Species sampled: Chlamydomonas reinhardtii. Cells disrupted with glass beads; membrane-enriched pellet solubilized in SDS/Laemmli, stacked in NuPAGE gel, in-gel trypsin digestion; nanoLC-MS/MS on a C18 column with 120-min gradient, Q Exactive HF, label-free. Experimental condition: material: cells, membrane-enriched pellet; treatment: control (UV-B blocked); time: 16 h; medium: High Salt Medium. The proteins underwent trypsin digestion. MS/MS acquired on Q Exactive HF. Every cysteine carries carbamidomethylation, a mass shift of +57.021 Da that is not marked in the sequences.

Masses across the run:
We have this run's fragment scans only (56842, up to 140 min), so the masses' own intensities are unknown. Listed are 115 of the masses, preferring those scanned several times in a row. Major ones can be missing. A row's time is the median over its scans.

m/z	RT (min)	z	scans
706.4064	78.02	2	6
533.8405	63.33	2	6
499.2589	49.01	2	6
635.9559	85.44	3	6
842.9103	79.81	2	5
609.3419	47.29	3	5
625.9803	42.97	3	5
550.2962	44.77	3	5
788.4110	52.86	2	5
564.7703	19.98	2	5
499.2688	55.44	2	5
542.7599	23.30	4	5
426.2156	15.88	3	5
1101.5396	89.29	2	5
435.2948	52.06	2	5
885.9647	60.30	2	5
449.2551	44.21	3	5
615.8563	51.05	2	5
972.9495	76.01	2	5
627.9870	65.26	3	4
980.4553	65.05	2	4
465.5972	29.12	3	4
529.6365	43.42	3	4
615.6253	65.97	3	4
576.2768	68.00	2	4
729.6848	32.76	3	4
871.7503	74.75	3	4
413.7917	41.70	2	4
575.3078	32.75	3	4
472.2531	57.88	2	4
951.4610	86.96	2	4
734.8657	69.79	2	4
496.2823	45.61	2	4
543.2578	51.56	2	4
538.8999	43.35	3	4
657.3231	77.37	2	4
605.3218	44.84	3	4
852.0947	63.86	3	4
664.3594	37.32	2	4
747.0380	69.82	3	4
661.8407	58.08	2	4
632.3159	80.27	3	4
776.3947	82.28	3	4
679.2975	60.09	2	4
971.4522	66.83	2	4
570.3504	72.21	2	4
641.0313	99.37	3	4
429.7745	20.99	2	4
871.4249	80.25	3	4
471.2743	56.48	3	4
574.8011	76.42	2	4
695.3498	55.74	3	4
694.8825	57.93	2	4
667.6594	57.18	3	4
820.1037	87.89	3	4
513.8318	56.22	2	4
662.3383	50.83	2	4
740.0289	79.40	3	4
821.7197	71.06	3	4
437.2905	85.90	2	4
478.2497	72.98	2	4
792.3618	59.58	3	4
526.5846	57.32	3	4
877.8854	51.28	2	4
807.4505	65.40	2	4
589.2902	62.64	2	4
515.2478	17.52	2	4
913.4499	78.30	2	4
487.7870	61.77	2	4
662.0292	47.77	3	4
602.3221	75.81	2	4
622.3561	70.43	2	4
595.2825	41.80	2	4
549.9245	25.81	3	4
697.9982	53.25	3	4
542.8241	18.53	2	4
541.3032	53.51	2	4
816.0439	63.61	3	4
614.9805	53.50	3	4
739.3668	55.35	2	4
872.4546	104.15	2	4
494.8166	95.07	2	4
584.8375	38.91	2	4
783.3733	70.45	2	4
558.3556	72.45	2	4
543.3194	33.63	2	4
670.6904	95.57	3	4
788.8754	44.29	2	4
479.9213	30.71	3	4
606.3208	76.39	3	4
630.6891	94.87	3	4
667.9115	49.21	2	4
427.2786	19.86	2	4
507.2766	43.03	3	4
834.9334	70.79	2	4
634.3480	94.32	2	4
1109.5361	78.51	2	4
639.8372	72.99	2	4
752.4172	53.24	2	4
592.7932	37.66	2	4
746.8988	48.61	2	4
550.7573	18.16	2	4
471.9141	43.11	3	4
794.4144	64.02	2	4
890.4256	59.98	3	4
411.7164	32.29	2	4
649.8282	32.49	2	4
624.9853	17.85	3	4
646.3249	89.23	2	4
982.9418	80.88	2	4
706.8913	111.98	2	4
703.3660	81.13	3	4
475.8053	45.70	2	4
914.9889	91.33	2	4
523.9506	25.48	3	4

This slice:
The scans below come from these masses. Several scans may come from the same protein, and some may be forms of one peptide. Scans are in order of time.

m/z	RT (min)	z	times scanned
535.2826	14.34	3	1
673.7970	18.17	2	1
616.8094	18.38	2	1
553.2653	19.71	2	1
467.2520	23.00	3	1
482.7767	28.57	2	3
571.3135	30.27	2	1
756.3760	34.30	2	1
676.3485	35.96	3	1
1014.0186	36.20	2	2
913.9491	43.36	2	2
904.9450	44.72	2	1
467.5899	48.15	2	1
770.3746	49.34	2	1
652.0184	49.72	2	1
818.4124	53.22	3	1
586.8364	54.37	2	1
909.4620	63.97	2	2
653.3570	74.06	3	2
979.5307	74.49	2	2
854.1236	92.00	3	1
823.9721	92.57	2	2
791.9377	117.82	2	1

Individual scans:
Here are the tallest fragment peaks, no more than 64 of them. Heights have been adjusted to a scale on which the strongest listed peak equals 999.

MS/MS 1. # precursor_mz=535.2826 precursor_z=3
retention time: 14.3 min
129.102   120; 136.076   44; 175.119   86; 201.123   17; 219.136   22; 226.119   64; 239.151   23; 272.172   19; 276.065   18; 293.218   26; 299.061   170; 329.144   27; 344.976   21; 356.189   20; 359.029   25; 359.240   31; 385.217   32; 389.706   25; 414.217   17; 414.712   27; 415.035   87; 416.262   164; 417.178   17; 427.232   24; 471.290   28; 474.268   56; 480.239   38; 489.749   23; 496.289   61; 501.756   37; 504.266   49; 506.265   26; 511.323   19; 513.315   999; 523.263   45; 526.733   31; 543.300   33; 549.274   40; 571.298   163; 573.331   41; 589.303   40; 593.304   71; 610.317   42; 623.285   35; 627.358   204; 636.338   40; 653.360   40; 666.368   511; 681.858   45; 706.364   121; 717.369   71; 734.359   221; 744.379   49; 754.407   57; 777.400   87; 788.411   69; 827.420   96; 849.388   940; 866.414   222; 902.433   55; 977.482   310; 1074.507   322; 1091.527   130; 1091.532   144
Candidates, best first:
1. VREWYDKNPGAIR (confidence 0.99)
Assigned peaks:
y(1) 175.119
y(3) 359.240
y(4) 416.262
y(5) 513.315
y(6) 627.358
y(10)²⁺ 610.317
b(3) 385.217
b(4) 571.298
b(5) 734.359
b(6) 849.388
b(7) 977.482
b(8) 1091.527
y(5)-NH3 496.289
y(8)-NH3²⁺ 427.232
y(12)-NH3²⁺ 744.379
b(2)-NH3 239.151
b(7)-H2O²⁺ 480.239
b(8)-NH3 1074.507
b(12)-H2O²⁺ 706.364
a(4) 543.300
internal-PGA 226.119
imm Y 136.076

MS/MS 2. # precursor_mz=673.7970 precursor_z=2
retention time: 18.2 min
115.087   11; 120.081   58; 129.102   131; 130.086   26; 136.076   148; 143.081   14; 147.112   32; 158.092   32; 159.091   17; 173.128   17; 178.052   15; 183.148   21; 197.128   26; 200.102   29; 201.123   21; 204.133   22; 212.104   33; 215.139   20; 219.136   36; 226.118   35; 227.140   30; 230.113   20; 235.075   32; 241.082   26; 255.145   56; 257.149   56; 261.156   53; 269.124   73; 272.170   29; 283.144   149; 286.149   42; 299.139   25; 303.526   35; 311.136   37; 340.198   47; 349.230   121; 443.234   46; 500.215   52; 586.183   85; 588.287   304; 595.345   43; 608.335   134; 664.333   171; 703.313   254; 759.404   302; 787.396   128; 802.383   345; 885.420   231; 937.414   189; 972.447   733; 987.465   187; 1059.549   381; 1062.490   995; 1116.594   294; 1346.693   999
Candidates, best first:
1. FYSM(+15.99)VDEFHR (confidence 0.90)
Assigned peaks:
y(4) 588.287
y(5) 703.313
y(6) 802.383
b(2) 311.136
y(1)-NH3 158.092
y(7)-CH4SO 885.420
y(8)-CH4SO 972.447
a(2) 283.144
imm F 120.081
imm Y 136.076

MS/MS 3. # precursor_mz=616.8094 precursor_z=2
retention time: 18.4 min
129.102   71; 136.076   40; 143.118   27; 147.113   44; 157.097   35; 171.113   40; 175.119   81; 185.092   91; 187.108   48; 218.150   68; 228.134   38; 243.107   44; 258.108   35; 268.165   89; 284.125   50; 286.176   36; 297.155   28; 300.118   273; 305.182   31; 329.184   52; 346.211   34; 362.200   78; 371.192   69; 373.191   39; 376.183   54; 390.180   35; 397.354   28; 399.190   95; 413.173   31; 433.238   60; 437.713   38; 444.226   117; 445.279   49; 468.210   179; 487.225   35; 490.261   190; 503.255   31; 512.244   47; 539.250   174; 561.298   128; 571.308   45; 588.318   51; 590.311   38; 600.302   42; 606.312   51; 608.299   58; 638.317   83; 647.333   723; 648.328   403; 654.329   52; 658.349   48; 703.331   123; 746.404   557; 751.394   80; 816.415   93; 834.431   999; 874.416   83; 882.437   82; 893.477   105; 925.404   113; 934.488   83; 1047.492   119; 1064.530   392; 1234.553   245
Candidates, best first:
1. (+27.99)-GVDVSVSAGAGSAK (confidence 0.85)
Assigned peaks:
y(1) 147.113
y(2) 218.150
y(3) 305.182
y(4) 362.200
y(5) 433.238
y(6) 490.261
y(7) 561.298
y(8) 648.328
y(10) 834.431
b(2) 185.092
b(3) 300.118
b(4) 399.190
y(1)-H2O 129.102
y(10)-H2O 816.415
b(5)-H2O 468.210
a(2) 157.097
a(4) 371.192
prec-NH3²⁺ 608.299
internal-VSV-H2O 268.165
internal-VSV 286.176

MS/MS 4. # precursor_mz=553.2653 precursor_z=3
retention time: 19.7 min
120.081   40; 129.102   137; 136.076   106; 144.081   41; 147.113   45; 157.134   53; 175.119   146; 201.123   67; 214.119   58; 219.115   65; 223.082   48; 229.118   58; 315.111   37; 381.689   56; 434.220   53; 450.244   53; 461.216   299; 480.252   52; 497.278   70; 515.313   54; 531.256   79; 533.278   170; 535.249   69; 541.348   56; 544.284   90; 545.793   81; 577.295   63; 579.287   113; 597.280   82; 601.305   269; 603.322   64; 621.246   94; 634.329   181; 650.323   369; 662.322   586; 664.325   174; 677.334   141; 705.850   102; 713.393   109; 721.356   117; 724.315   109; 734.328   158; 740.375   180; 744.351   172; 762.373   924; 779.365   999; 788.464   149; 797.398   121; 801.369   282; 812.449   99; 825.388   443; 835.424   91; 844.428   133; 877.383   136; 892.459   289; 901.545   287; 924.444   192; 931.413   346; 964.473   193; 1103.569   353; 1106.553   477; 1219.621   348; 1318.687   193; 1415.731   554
Candidates, best first:
1. RYVNEYVLCPGCK (confidence 0.99)
Assigned peaks:
y(1) 147.113
y(4) 461.216
y(5) 621.246
y(6) 734.328
b(4) 533.278
b(5) 662.322
b(6) 825.388
b(7) 924.444
y(1)-H2O 129.102
a(5) 634.329
imm Y 136.076

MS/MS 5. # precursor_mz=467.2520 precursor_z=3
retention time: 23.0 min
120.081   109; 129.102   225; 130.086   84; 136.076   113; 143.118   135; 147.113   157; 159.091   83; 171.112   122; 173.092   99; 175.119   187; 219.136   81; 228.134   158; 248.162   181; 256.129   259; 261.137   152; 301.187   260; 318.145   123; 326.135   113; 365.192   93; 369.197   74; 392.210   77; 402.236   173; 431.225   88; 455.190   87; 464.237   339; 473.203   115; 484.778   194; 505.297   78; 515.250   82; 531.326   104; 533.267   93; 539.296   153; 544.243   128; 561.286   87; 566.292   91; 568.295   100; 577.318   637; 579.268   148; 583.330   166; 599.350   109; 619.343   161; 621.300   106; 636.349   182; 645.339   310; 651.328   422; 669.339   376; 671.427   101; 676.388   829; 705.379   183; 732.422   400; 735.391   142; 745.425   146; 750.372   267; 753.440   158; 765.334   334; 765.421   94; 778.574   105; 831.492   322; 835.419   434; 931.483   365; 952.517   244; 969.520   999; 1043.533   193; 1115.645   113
Candidates, best first:
1. IGIM(+15.99)PGYIHTPGK (confidence 0.99)
Assigned peaks:
y(1) 147.113
y(3) 301.187
y(4) 402.236
y(5) 539.296
y(9) 969.520
b(2) 171.112
b(4) 431.225
y(1)-H2O 129.102
y(1)-NH3 130.086
a(2) 143.118
imm Y 136.076
Further peaks fit a co-eluting peptide: AENLHVLNLSGTK/3 at m/z 465.93, with y(2) 248.162, y(5) 505.297, y(6) 619.343, y(7) 732.422, y(8) 831.492

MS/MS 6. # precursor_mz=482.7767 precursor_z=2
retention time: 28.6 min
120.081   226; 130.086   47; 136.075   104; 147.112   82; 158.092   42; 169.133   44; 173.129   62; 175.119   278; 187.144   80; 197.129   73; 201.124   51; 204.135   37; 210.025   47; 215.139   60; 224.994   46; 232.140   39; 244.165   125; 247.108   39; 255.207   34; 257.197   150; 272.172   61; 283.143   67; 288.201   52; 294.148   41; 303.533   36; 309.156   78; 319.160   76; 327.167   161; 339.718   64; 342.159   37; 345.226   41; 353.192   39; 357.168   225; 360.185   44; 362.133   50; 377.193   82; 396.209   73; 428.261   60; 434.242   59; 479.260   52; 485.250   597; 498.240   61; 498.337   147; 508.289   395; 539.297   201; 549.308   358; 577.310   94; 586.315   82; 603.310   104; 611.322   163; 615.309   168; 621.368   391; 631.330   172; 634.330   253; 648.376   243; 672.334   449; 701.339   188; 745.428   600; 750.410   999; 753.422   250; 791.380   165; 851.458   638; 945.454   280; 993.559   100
Candidates, best first:
1. LTELYLGR (confidence 0.90)
2. LTEIYIGR (confidence 0.05)
Mass alone cannot separate the I and L versions.
Assigned peaks, assuming the first:
y(1) 175.119
y(2) 232.140
y(3) 345.226
y(4) 508.289
y(5) 621.368
y(6) 750.410
y(7) 851.458
b(2) 215.139
y(1)-NH3 158.092
b(2)-H2O 197.129
a(2) 187.144
imm Y 136.075

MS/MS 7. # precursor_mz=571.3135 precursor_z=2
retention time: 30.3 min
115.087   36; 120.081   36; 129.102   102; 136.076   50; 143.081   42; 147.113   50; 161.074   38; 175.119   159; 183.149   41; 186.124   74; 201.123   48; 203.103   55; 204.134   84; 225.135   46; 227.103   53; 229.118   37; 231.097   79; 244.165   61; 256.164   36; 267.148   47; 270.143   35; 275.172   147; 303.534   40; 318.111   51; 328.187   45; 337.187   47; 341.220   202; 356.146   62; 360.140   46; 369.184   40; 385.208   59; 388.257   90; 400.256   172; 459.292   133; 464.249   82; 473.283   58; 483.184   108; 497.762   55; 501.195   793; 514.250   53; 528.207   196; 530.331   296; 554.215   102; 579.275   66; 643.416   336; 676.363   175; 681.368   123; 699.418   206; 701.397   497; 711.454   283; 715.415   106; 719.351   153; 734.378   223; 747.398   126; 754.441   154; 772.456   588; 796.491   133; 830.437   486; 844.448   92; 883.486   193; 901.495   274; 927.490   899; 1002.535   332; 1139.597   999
Candidates, best first:
1. TLPEEVANLR (confidence 0.99)
Assigned peaks:
y(1) 175.119
y(4) 473.283
y(6) 701.397
y(7) 830.437
y(8) 927.490
y(8)²⁺ 464.249
internal-PEE 356.146

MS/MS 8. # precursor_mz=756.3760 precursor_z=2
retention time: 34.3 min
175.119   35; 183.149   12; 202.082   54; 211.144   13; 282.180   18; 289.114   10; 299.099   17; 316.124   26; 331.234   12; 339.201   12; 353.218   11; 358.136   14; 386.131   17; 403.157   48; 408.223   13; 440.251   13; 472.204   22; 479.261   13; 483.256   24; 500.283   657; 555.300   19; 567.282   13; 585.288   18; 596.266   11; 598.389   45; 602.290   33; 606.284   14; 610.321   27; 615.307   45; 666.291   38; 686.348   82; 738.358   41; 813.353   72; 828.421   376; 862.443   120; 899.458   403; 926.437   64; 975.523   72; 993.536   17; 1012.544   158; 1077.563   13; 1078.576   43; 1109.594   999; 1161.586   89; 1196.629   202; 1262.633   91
Candidates, best first:
1. NSNSPLAAAADPLDR (confidence 0.99)
Assigned peaks:
y(1) 175.119
y(4) 500.283
y(5) 615.307
y(6) 686.348
y(8) 828.421
y(9) 899.458
y(10) 1012.544
y(11) 1109.594
y(11)²⁺ 555.300
y(12) 1196.629
b(2) 202.082
b(3) 316.124
b(4) 403.157
y(4)-NH3 483.256
b(3)-NH3 299.099
b(4)-NH3 386.131
b(6)-NH3 596.266
internal-PL-CO 183.149
internal-PL 211.144
internal-PLA 282.180
internal-SNS 289.114
internal-PLAA 353.218
Further peaks fit a co-eluting peptide: SPTGEIIFGGETM(+15.99)R/2 at m/z 755.86, with b(5) 472.204, b(6) 585.288, y(6) 666.291, y(7) 813.353, y(8) 926.437

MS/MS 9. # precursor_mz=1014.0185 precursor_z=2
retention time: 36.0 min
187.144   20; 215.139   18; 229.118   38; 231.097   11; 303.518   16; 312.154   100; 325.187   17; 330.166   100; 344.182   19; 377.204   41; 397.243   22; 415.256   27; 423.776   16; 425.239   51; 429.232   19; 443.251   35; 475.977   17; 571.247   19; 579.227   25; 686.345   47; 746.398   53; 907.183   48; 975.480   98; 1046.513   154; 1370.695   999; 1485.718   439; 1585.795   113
Candidates, best first:
1. VETIVDPNLANDQAAVTEK (confidence 0.99)
Assigned peaks:
y(3) 377.204
y(9) 975.480
y(10) 1046.513
y(13) 1370.695
y(14) 1485.718
b(2) 229.118
b(3) 330.166
b(4) 443.251
b(3)-H2O 312.154
b(4)-H2O 425.239
a(4) 415.256
internal-TI-CO 187.144
internal-TI 215.139
internal-ET 231.097
internal-PNL 325.187
internal-ETI 344.182
internal-TIVD 429.232

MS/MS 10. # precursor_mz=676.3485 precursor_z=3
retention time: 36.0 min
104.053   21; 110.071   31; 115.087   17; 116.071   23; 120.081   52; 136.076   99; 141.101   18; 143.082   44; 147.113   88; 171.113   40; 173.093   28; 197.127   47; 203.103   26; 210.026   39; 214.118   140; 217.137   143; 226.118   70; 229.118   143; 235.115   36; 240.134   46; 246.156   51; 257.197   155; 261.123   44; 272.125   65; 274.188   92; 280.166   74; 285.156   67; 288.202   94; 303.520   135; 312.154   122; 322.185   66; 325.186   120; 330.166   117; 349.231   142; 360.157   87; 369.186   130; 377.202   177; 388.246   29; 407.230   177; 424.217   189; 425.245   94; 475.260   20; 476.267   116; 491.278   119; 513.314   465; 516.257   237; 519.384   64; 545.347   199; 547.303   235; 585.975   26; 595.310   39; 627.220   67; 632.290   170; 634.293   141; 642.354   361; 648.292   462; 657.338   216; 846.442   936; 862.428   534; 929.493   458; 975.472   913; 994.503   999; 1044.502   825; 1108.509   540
Same neutral mass as scan 9, in a different charge state and at about the same time. Recurring here: that scan's b(2), b(3), y(3) and y(9).
Candidates, best first:
1. VETIVDPNLANDQAAVTEK (confidence 0.90)
Assigned peaks:
y(1) 147.113
y(3) 377.202
y(4) 476.267
y(5) 547.303
y(9) 975.472
b(2) 229.118
b(3) 330.166
b(6) 657.338
b(3)-H2O 312.154
b(4)-H2O 425.245

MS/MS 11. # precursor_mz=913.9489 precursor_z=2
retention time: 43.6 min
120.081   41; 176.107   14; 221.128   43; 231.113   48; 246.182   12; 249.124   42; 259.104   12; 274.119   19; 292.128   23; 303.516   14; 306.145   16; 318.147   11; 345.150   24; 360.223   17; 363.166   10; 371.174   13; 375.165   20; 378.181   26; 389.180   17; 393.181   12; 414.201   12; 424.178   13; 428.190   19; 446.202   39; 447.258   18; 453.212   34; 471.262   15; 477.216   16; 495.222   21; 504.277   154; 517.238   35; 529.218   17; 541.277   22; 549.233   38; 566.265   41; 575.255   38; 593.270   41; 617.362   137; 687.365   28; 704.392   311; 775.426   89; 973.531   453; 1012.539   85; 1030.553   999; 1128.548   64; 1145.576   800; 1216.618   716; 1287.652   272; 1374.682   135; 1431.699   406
Candidates, best first:
1. FTFGSAADGPTASLGSNVK (confidence 0.99)
Assigned peaks:
y(2) 246.182
y(3) 360.223
y(4) 447.258
y(5) 504.277
y(6) 617.362
y(7) 704.392
y(8) 775.426
y(10) 973.531
y(11) 1030.553
y(12) 1145.576
y(13) 1216.618
y(14) 1287.652
y(15) 1374.682
y(16) 1431.699
b(2) 249.124
b(4) 453.212
y(7)-NH3 687.365
y(11)-H2O 1012.539
y(12)-NH3 1128.548
b(2)-H2O 231.113
b(3)-H2O 378.181
b(6)-H2O 593.270
a(2) 221.128
internal-GSN 259.104
internal-FGS-H2O 274.119
internal-FGS 292.128
internal-TFG 306.145
internal-FGSA 363.166
imm F 120.081

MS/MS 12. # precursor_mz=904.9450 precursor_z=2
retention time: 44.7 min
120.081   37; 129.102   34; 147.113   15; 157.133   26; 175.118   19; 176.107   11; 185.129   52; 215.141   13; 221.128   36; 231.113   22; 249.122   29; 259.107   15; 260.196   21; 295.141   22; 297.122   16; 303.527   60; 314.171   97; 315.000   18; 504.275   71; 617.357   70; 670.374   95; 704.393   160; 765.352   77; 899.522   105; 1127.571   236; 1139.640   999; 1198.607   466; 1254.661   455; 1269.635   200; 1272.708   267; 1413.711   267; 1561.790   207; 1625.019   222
Against scan 11, the neutral mass is about 18.01 Da lighter. Recurring here: that scan's b(2), y(5), y(6) and y(7). Moved by the same mass: that scan's y(12) to 1127.571, y(13) to 1198.607, y(14) to 1269.635, y(16) to 1413.711.
Candidates, best first:
1. FTFGSAAD(-18.01)GPTASLGSNVK (confidence 0.70)
2. FTFGSAADGPT(-18.01)ASLGSNVK (confidence 0.15)
The peaks do not settle the modification site.
Assigned peaks, assuming the first:
y(1) 147.113
y(5) 504.275
y(6) 617.357
y(7) 704.393
y(12) 1127.571
y(13) 1198.607
y(14) 1269.635
y(16) 1413.711
b(2) 249.122
y(1)-H2O 129.102
b(2)-H2O 231.113
a(2) 221.128
imm F 120.081

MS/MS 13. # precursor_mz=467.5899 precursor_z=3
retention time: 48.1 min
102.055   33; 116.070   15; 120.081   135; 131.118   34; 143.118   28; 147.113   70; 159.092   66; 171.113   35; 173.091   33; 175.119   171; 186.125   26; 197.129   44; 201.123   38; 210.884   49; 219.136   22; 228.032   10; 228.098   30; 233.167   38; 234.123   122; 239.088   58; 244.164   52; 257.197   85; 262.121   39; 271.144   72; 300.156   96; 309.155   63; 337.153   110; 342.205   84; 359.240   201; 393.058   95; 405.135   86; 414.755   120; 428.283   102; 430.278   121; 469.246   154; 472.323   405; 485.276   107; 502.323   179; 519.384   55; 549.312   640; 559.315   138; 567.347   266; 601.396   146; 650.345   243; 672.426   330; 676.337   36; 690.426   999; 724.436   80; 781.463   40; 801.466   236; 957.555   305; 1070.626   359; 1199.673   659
Candidates, best first:
1. EAELERLEAAIR with an M+1 precursor (confidence 0.99)
Assigned peaks:
y(1) 175.119
y(3) 359.240
y(4) 430.278
y(5) 559.315
y(7)²⁺ 414.755
y(8) 957.555
y(9) 1070.626
y(10) 1199.673
a(1) 102.055
a(2) 173.091

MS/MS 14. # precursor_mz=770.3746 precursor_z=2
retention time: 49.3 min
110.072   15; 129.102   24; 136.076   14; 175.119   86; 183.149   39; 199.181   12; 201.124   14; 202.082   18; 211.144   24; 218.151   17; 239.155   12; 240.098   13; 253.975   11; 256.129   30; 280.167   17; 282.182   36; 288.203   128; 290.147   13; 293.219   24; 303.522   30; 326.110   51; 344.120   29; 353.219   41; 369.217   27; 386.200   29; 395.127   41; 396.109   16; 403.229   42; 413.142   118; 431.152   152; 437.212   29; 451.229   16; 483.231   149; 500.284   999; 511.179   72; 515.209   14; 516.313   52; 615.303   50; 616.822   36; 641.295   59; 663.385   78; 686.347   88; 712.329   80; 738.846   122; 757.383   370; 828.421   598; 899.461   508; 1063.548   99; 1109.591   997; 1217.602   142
Relative to scan 8, this peptide measures about 28.00 Da heavier. The peaks in common include scan 8's y(1), y(4), y(5), y(6), y(8), y(9) and y(11). Shifted by that mass: that scan's b(3) to 344.120, b(4) to 431.152.
Candidates, best first:
1. (+27.99)-NSNSPLAAAADPLDR (confidence 0.80)
Assigned peaks:
y(1) 175.119
y(2) 290.147
y(3) 403.229
y(4) 500.284
y(5) 615.303
y(6) 686.347
y(7) 757.383
y(8) 828.421
y(9) 899.461
y(11) 1109.591
b(3) 344.120
b(4) 431.152
b(6) 641.295
b(7) 712.329
y(3)-NH3 386.200
b(3)-H2O 326.110
b(4)-H2O 413.142
b(5)-NH3 511.179
a(2) 202.082
internal-PL-CO 183.149
internal-PL 211.144
internal-PLA 282.182
internal-PLAA 353.219

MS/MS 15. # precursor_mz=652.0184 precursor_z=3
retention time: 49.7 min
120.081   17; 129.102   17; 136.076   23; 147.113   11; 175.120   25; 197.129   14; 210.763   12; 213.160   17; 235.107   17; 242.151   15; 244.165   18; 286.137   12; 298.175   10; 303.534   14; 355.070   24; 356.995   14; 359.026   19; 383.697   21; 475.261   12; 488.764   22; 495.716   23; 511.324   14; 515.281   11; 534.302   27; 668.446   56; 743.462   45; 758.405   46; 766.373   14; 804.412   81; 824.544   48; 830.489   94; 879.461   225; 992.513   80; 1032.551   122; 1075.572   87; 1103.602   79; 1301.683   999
Candidates, best first: unidentified

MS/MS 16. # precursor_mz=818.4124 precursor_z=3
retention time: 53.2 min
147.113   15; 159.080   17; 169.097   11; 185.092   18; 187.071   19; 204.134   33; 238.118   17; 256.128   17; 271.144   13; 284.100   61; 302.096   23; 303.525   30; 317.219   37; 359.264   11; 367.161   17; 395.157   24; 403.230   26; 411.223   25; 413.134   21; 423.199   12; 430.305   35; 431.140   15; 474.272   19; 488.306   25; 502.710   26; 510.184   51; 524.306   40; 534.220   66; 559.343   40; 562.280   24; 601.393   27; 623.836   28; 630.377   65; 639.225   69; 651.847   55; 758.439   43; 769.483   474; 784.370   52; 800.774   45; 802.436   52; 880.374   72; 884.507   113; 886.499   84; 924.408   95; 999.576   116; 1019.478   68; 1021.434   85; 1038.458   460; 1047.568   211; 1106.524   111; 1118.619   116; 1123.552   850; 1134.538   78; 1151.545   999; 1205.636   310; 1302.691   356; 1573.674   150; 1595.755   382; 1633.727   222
Candidates, best first:
1. NPNGPREDTGLPSAYDPAIELVK (confidence 0.99)
Assigned peaks:
y(1) 147.113
y(3) 359.264
y(4) 488.306
y(5) 601.393
y(7) 769.483
y(8) 884.507
y(9) 1047.568
y(10) 1118.619
y(11) 1205.636
y(12) 1302.691
y(12)²⁺ 651.847
b(10) 1038.458
b(11) 1151.545
b(10)-NH3 1021.434
a(11) 1123.552
internal-PA 169.097
internal-PS 185.092
internal-PSA-H2O 238.118
internal-PSA 256.128
internal-PAIE 411.223
internal-PAIEL 524.306
internal-PSAYD 534.220

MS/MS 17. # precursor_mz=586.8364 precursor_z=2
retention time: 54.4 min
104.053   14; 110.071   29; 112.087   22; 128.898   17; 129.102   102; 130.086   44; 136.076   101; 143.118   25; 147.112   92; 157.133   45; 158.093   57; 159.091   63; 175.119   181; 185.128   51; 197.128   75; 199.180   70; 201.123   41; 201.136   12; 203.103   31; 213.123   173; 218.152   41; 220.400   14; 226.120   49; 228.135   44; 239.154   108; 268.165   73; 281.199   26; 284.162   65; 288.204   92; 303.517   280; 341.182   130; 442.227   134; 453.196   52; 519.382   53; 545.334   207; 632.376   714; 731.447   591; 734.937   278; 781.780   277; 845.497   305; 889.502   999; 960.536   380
Candidates, best first:
1. (+27.99)-LAAGTVSASVLR (confidence 0.90)
Assigned peaks:
y(1) 175.119
y(2) 288.204
y(5) 545.334
y(6) 632.376
y(7) 731.447
y(9) 889.502
y(10) 960.536
b(2) 213.123
b(3) 284.162
b(4) 341.182
b(5) 442.227
y(1)-NH3 158.093
a(2) 185.128
internal-TV 201.123
imm R-NH3 112.087

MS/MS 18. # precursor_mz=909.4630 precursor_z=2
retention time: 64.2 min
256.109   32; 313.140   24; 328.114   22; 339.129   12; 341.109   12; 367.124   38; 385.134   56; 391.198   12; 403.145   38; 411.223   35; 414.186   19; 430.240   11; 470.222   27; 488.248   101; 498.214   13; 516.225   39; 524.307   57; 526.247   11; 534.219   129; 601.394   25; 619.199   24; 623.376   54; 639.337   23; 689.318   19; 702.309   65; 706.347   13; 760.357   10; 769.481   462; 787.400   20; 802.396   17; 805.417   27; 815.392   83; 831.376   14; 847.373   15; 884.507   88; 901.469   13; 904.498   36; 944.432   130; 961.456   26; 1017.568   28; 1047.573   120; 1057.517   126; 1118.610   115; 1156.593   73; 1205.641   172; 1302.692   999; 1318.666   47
Against scan 16, this peptide measures about 635.30 Da lighter. Shared peaks include scan 16's y(5), y(7), y(8), y(9), y(10), y(11) and y(12). Moved by the same mass: scan 16's b(10) to 403.145 (b(4) here).
Candidates, best first:
1. EDTGLPSAYDPAIELVK (confidence 0.99)
Assigned peaks:
y(5) 601.394
y(7) 769.481
y(8) 884.507
y(9) 1047.573
y(10) 1118.610
y(11) 1205.641
y(12) 1302.692
b(4) 403.145
b(5) 516.225
b(3)-H2O 328.114
b(4)-H2O 385.134
internal-PAIE 411.223
internal-PAIEL 524.307
internal-PSAYD 534.219
internal-PAIELV 623.376

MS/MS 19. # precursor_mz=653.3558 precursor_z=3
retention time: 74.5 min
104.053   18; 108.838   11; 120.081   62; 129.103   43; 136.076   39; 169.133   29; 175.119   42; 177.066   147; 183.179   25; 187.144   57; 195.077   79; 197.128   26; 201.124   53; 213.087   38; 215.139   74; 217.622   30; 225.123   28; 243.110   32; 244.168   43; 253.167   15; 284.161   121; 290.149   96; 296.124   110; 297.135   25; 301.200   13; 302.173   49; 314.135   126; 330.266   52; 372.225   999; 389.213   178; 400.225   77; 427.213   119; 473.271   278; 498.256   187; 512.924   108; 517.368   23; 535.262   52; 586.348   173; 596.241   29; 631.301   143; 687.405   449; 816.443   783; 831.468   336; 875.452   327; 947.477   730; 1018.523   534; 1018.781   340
Candidates, best first:
1. LSTIVPDTLAMETLTPGAK (confidence 0.99)
Assigned peaks:
y(4) 372.225
y(5) 473.271
y(6) 586.348
y(7) 687.405
y(8) 816.443
y(9) 947.477
y(10) 1018.523
b(2) 201.124
b(3) 302.173
y(1)-H2O 129.103
b(3)-H2O 284.161
internal-VP-CO 169.133
internal-TI-CO 187.144
internal-VP 197.128
internal-PD 213.087
internal-TI 215.139
internal-PDT-H2O 296.124
internal-PDT 314.135
internal-PDTLA 498.256
imm M 104.053

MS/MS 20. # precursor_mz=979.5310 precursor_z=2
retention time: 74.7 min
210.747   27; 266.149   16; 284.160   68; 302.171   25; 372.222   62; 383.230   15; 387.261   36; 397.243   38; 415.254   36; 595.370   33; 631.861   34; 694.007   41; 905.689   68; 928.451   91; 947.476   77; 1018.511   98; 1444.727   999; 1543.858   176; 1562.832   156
Same neutral mass as scan 19, at another charge and at about the same time. The peaks in common include that scan's b(3), y(4), y(9) and y(10).
Candidates, best first:
1. LSTIVPDTLAMETLTPGAK (confidence 0.90)
Assigned peaks:
y(4) 372.222
y(9) 947.476
y(10) 1018.511
y(14) 1444.727
b(3) 302.171
b(4) 415.254
b(3)-H2O 284.160
b(4)-H2O 397.243
a(4) 387.261

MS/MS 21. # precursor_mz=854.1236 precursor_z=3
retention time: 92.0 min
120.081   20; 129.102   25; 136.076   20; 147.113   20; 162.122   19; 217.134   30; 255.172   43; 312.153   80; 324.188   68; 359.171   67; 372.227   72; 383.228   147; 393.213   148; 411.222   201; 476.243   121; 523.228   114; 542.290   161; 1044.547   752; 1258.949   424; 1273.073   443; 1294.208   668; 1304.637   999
Candidates, best first: not identified

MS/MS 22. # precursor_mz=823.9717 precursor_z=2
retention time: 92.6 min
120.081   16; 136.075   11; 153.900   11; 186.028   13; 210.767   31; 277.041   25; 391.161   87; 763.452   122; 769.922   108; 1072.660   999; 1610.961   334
Candidates, best first:
1. (+42.01)-SGFGALPVLPALHGIR (confidence 0.60)
Assigned peaks:
y(7) 763.452
y(10) 1072.660
b(4) 391.161
imm F 120.081

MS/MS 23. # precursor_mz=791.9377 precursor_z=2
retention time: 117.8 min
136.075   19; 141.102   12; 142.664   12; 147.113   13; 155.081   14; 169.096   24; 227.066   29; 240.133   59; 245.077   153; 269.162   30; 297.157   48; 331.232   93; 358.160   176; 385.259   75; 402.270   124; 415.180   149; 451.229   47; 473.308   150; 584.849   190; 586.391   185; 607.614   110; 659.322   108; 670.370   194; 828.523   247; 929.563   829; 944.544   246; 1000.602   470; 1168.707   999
Candidates, best first:
1. (+27.99)-SELGPAATELLAAALK (confidence 0.85)
Assigned peaks:
y(1) 147.113
y(3) 331.232
y(4) 402.270
y(5) 473.308
y(6) 586.391
y(8) 828.523
y(9) 929.563
y(10) 1000.602
y(12) 1168.707
y(12)²⁺ 584.849
b(2) 245.077
b(3) 358.160
b(4) 415.180
b(2)-H2O 227.066
internal-PA-CO 141.102
internal-GP 155.081
internal-PA 169.096
internal-PAA 240.133
internal-GPAA 297.157

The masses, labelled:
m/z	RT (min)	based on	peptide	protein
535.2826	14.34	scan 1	VREWYDKNPGAIR	Uncharacterized protein (A8IUU3)
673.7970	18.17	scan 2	FYSM(+15.99)VDEFHR	Mitochondrial NADH:ubiquinone oxidoreductase 19 kDa subunit (Q6QAY3)
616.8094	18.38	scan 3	(+27.99)-GVDVSVSAGAGSAK	Mitochondrial NADH:ubiquinone oxidoreductase 19 kDa subunit (Q6QAY3)
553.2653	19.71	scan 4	RYVNEYVLCPGCK	Eukaryotic translation initiation factor 2 subunit beta (A0A2K3D4U8)
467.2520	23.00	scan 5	IGIM(+15.99)PGYIHTPGK	Succinate--CoA ligase [ADP-forming] subunit alpha, mitochondrial (A8IWJ8)
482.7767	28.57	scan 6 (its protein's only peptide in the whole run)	LTELYLGR	Uncharacterized protein (A0A2K3DS83) (rests on one peptide)
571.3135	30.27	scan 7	TLPEEVANLR	CSL
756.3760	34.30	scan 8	NSNSPLAAAADPLDR	Uncharacterized protein (A8IUU3)
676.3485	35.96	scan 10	VETIVDPNLANDQAAVTEK	Uncharacterized protein (A8IUU3)
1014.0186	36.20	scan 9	VETIVDPNLANDQAAVTEK	Uncharacterized protein (A8IUU3)
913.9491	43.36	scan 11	FTFGSAADGPTASLGSNVK	Mitochondrial NADH:ubiquinone oxidoreductase 19 kDa subunit (Q6QAY3)
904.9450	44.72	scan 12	FTFGSAAD(-18.01)GPTASLGSNVK (site uncertain)	Mitochondrial NADH:ubiquinone oxidoreductase 19 kDa subunit (Q6QAY3)
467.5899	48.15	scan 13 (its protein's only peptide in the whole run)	EAELERLEAAIR with an M+1 precursor	Uncharacterized protein (A0A2K3DS83) (rests on one peptide)
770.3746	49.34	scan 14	(+27.99)-NSNSPLAAAADPLDR (uncertain)	Uncharacterized protein (A8IUU3), if the peptide is right
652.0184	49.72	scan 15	unlabelled	-
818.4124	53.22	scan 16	NPNGPREDTGLPSAYDPAIELVK	Uncharacterized protein (A8IUU3)
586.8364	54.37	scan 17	(+27.99)-LAAGTVSASVLR	Uncharacterized protein (A8IUU3)
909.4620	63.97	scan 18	EDTGLPSAYDPAIELVK	Uncharacterized protein (A8IUU3)
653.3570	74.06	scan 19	LSTIVPDTLAMETLTPGAK	Uncharacterized protein (A8IUU3)
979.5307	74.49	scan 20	LSTIVPDTLAMETLTPGAK	Uncharacterized protein (A8IUU3)
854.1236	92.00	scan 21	unlabelled	-
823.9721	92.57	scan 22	(+42.01)-SGFGALPVLPALHGIR (uncertain)	CSL, if the peptide is right
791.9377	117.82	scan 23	(+27.99)-SELGPAATELLAAALK	Uncharacterized protein (A8IUU3)

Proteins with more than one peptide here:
- Scans 1, 8, 9, 10, 16, 17, 18, 19, 20 and 23: 8 peptides of Uncharacterized protein (CHLRE_14g630847v5, A8IUU3). These scans cover residues 58-88, 114-128, 145-163, 234-269 and 363-378 of its 399 residues. Scan 14 may belong here too.
- Scans 2, 3, 11 and 12: 3 peptides of Mitochondrial NADH:ubiquinone oxidoreductase 19 kDa subunit (CHLRE_09g416150v5, Q6QAY3). These scans cover residues 34-52, 61-74 and 146-155 of its 207 residues.
- Scans 6 and 13: 2 peptides of Uncharacterized protein (CHLRE_05g245102v5, A0A2K3DS83). These scans cover residues 45-56 and 123-130 of its 176 residues.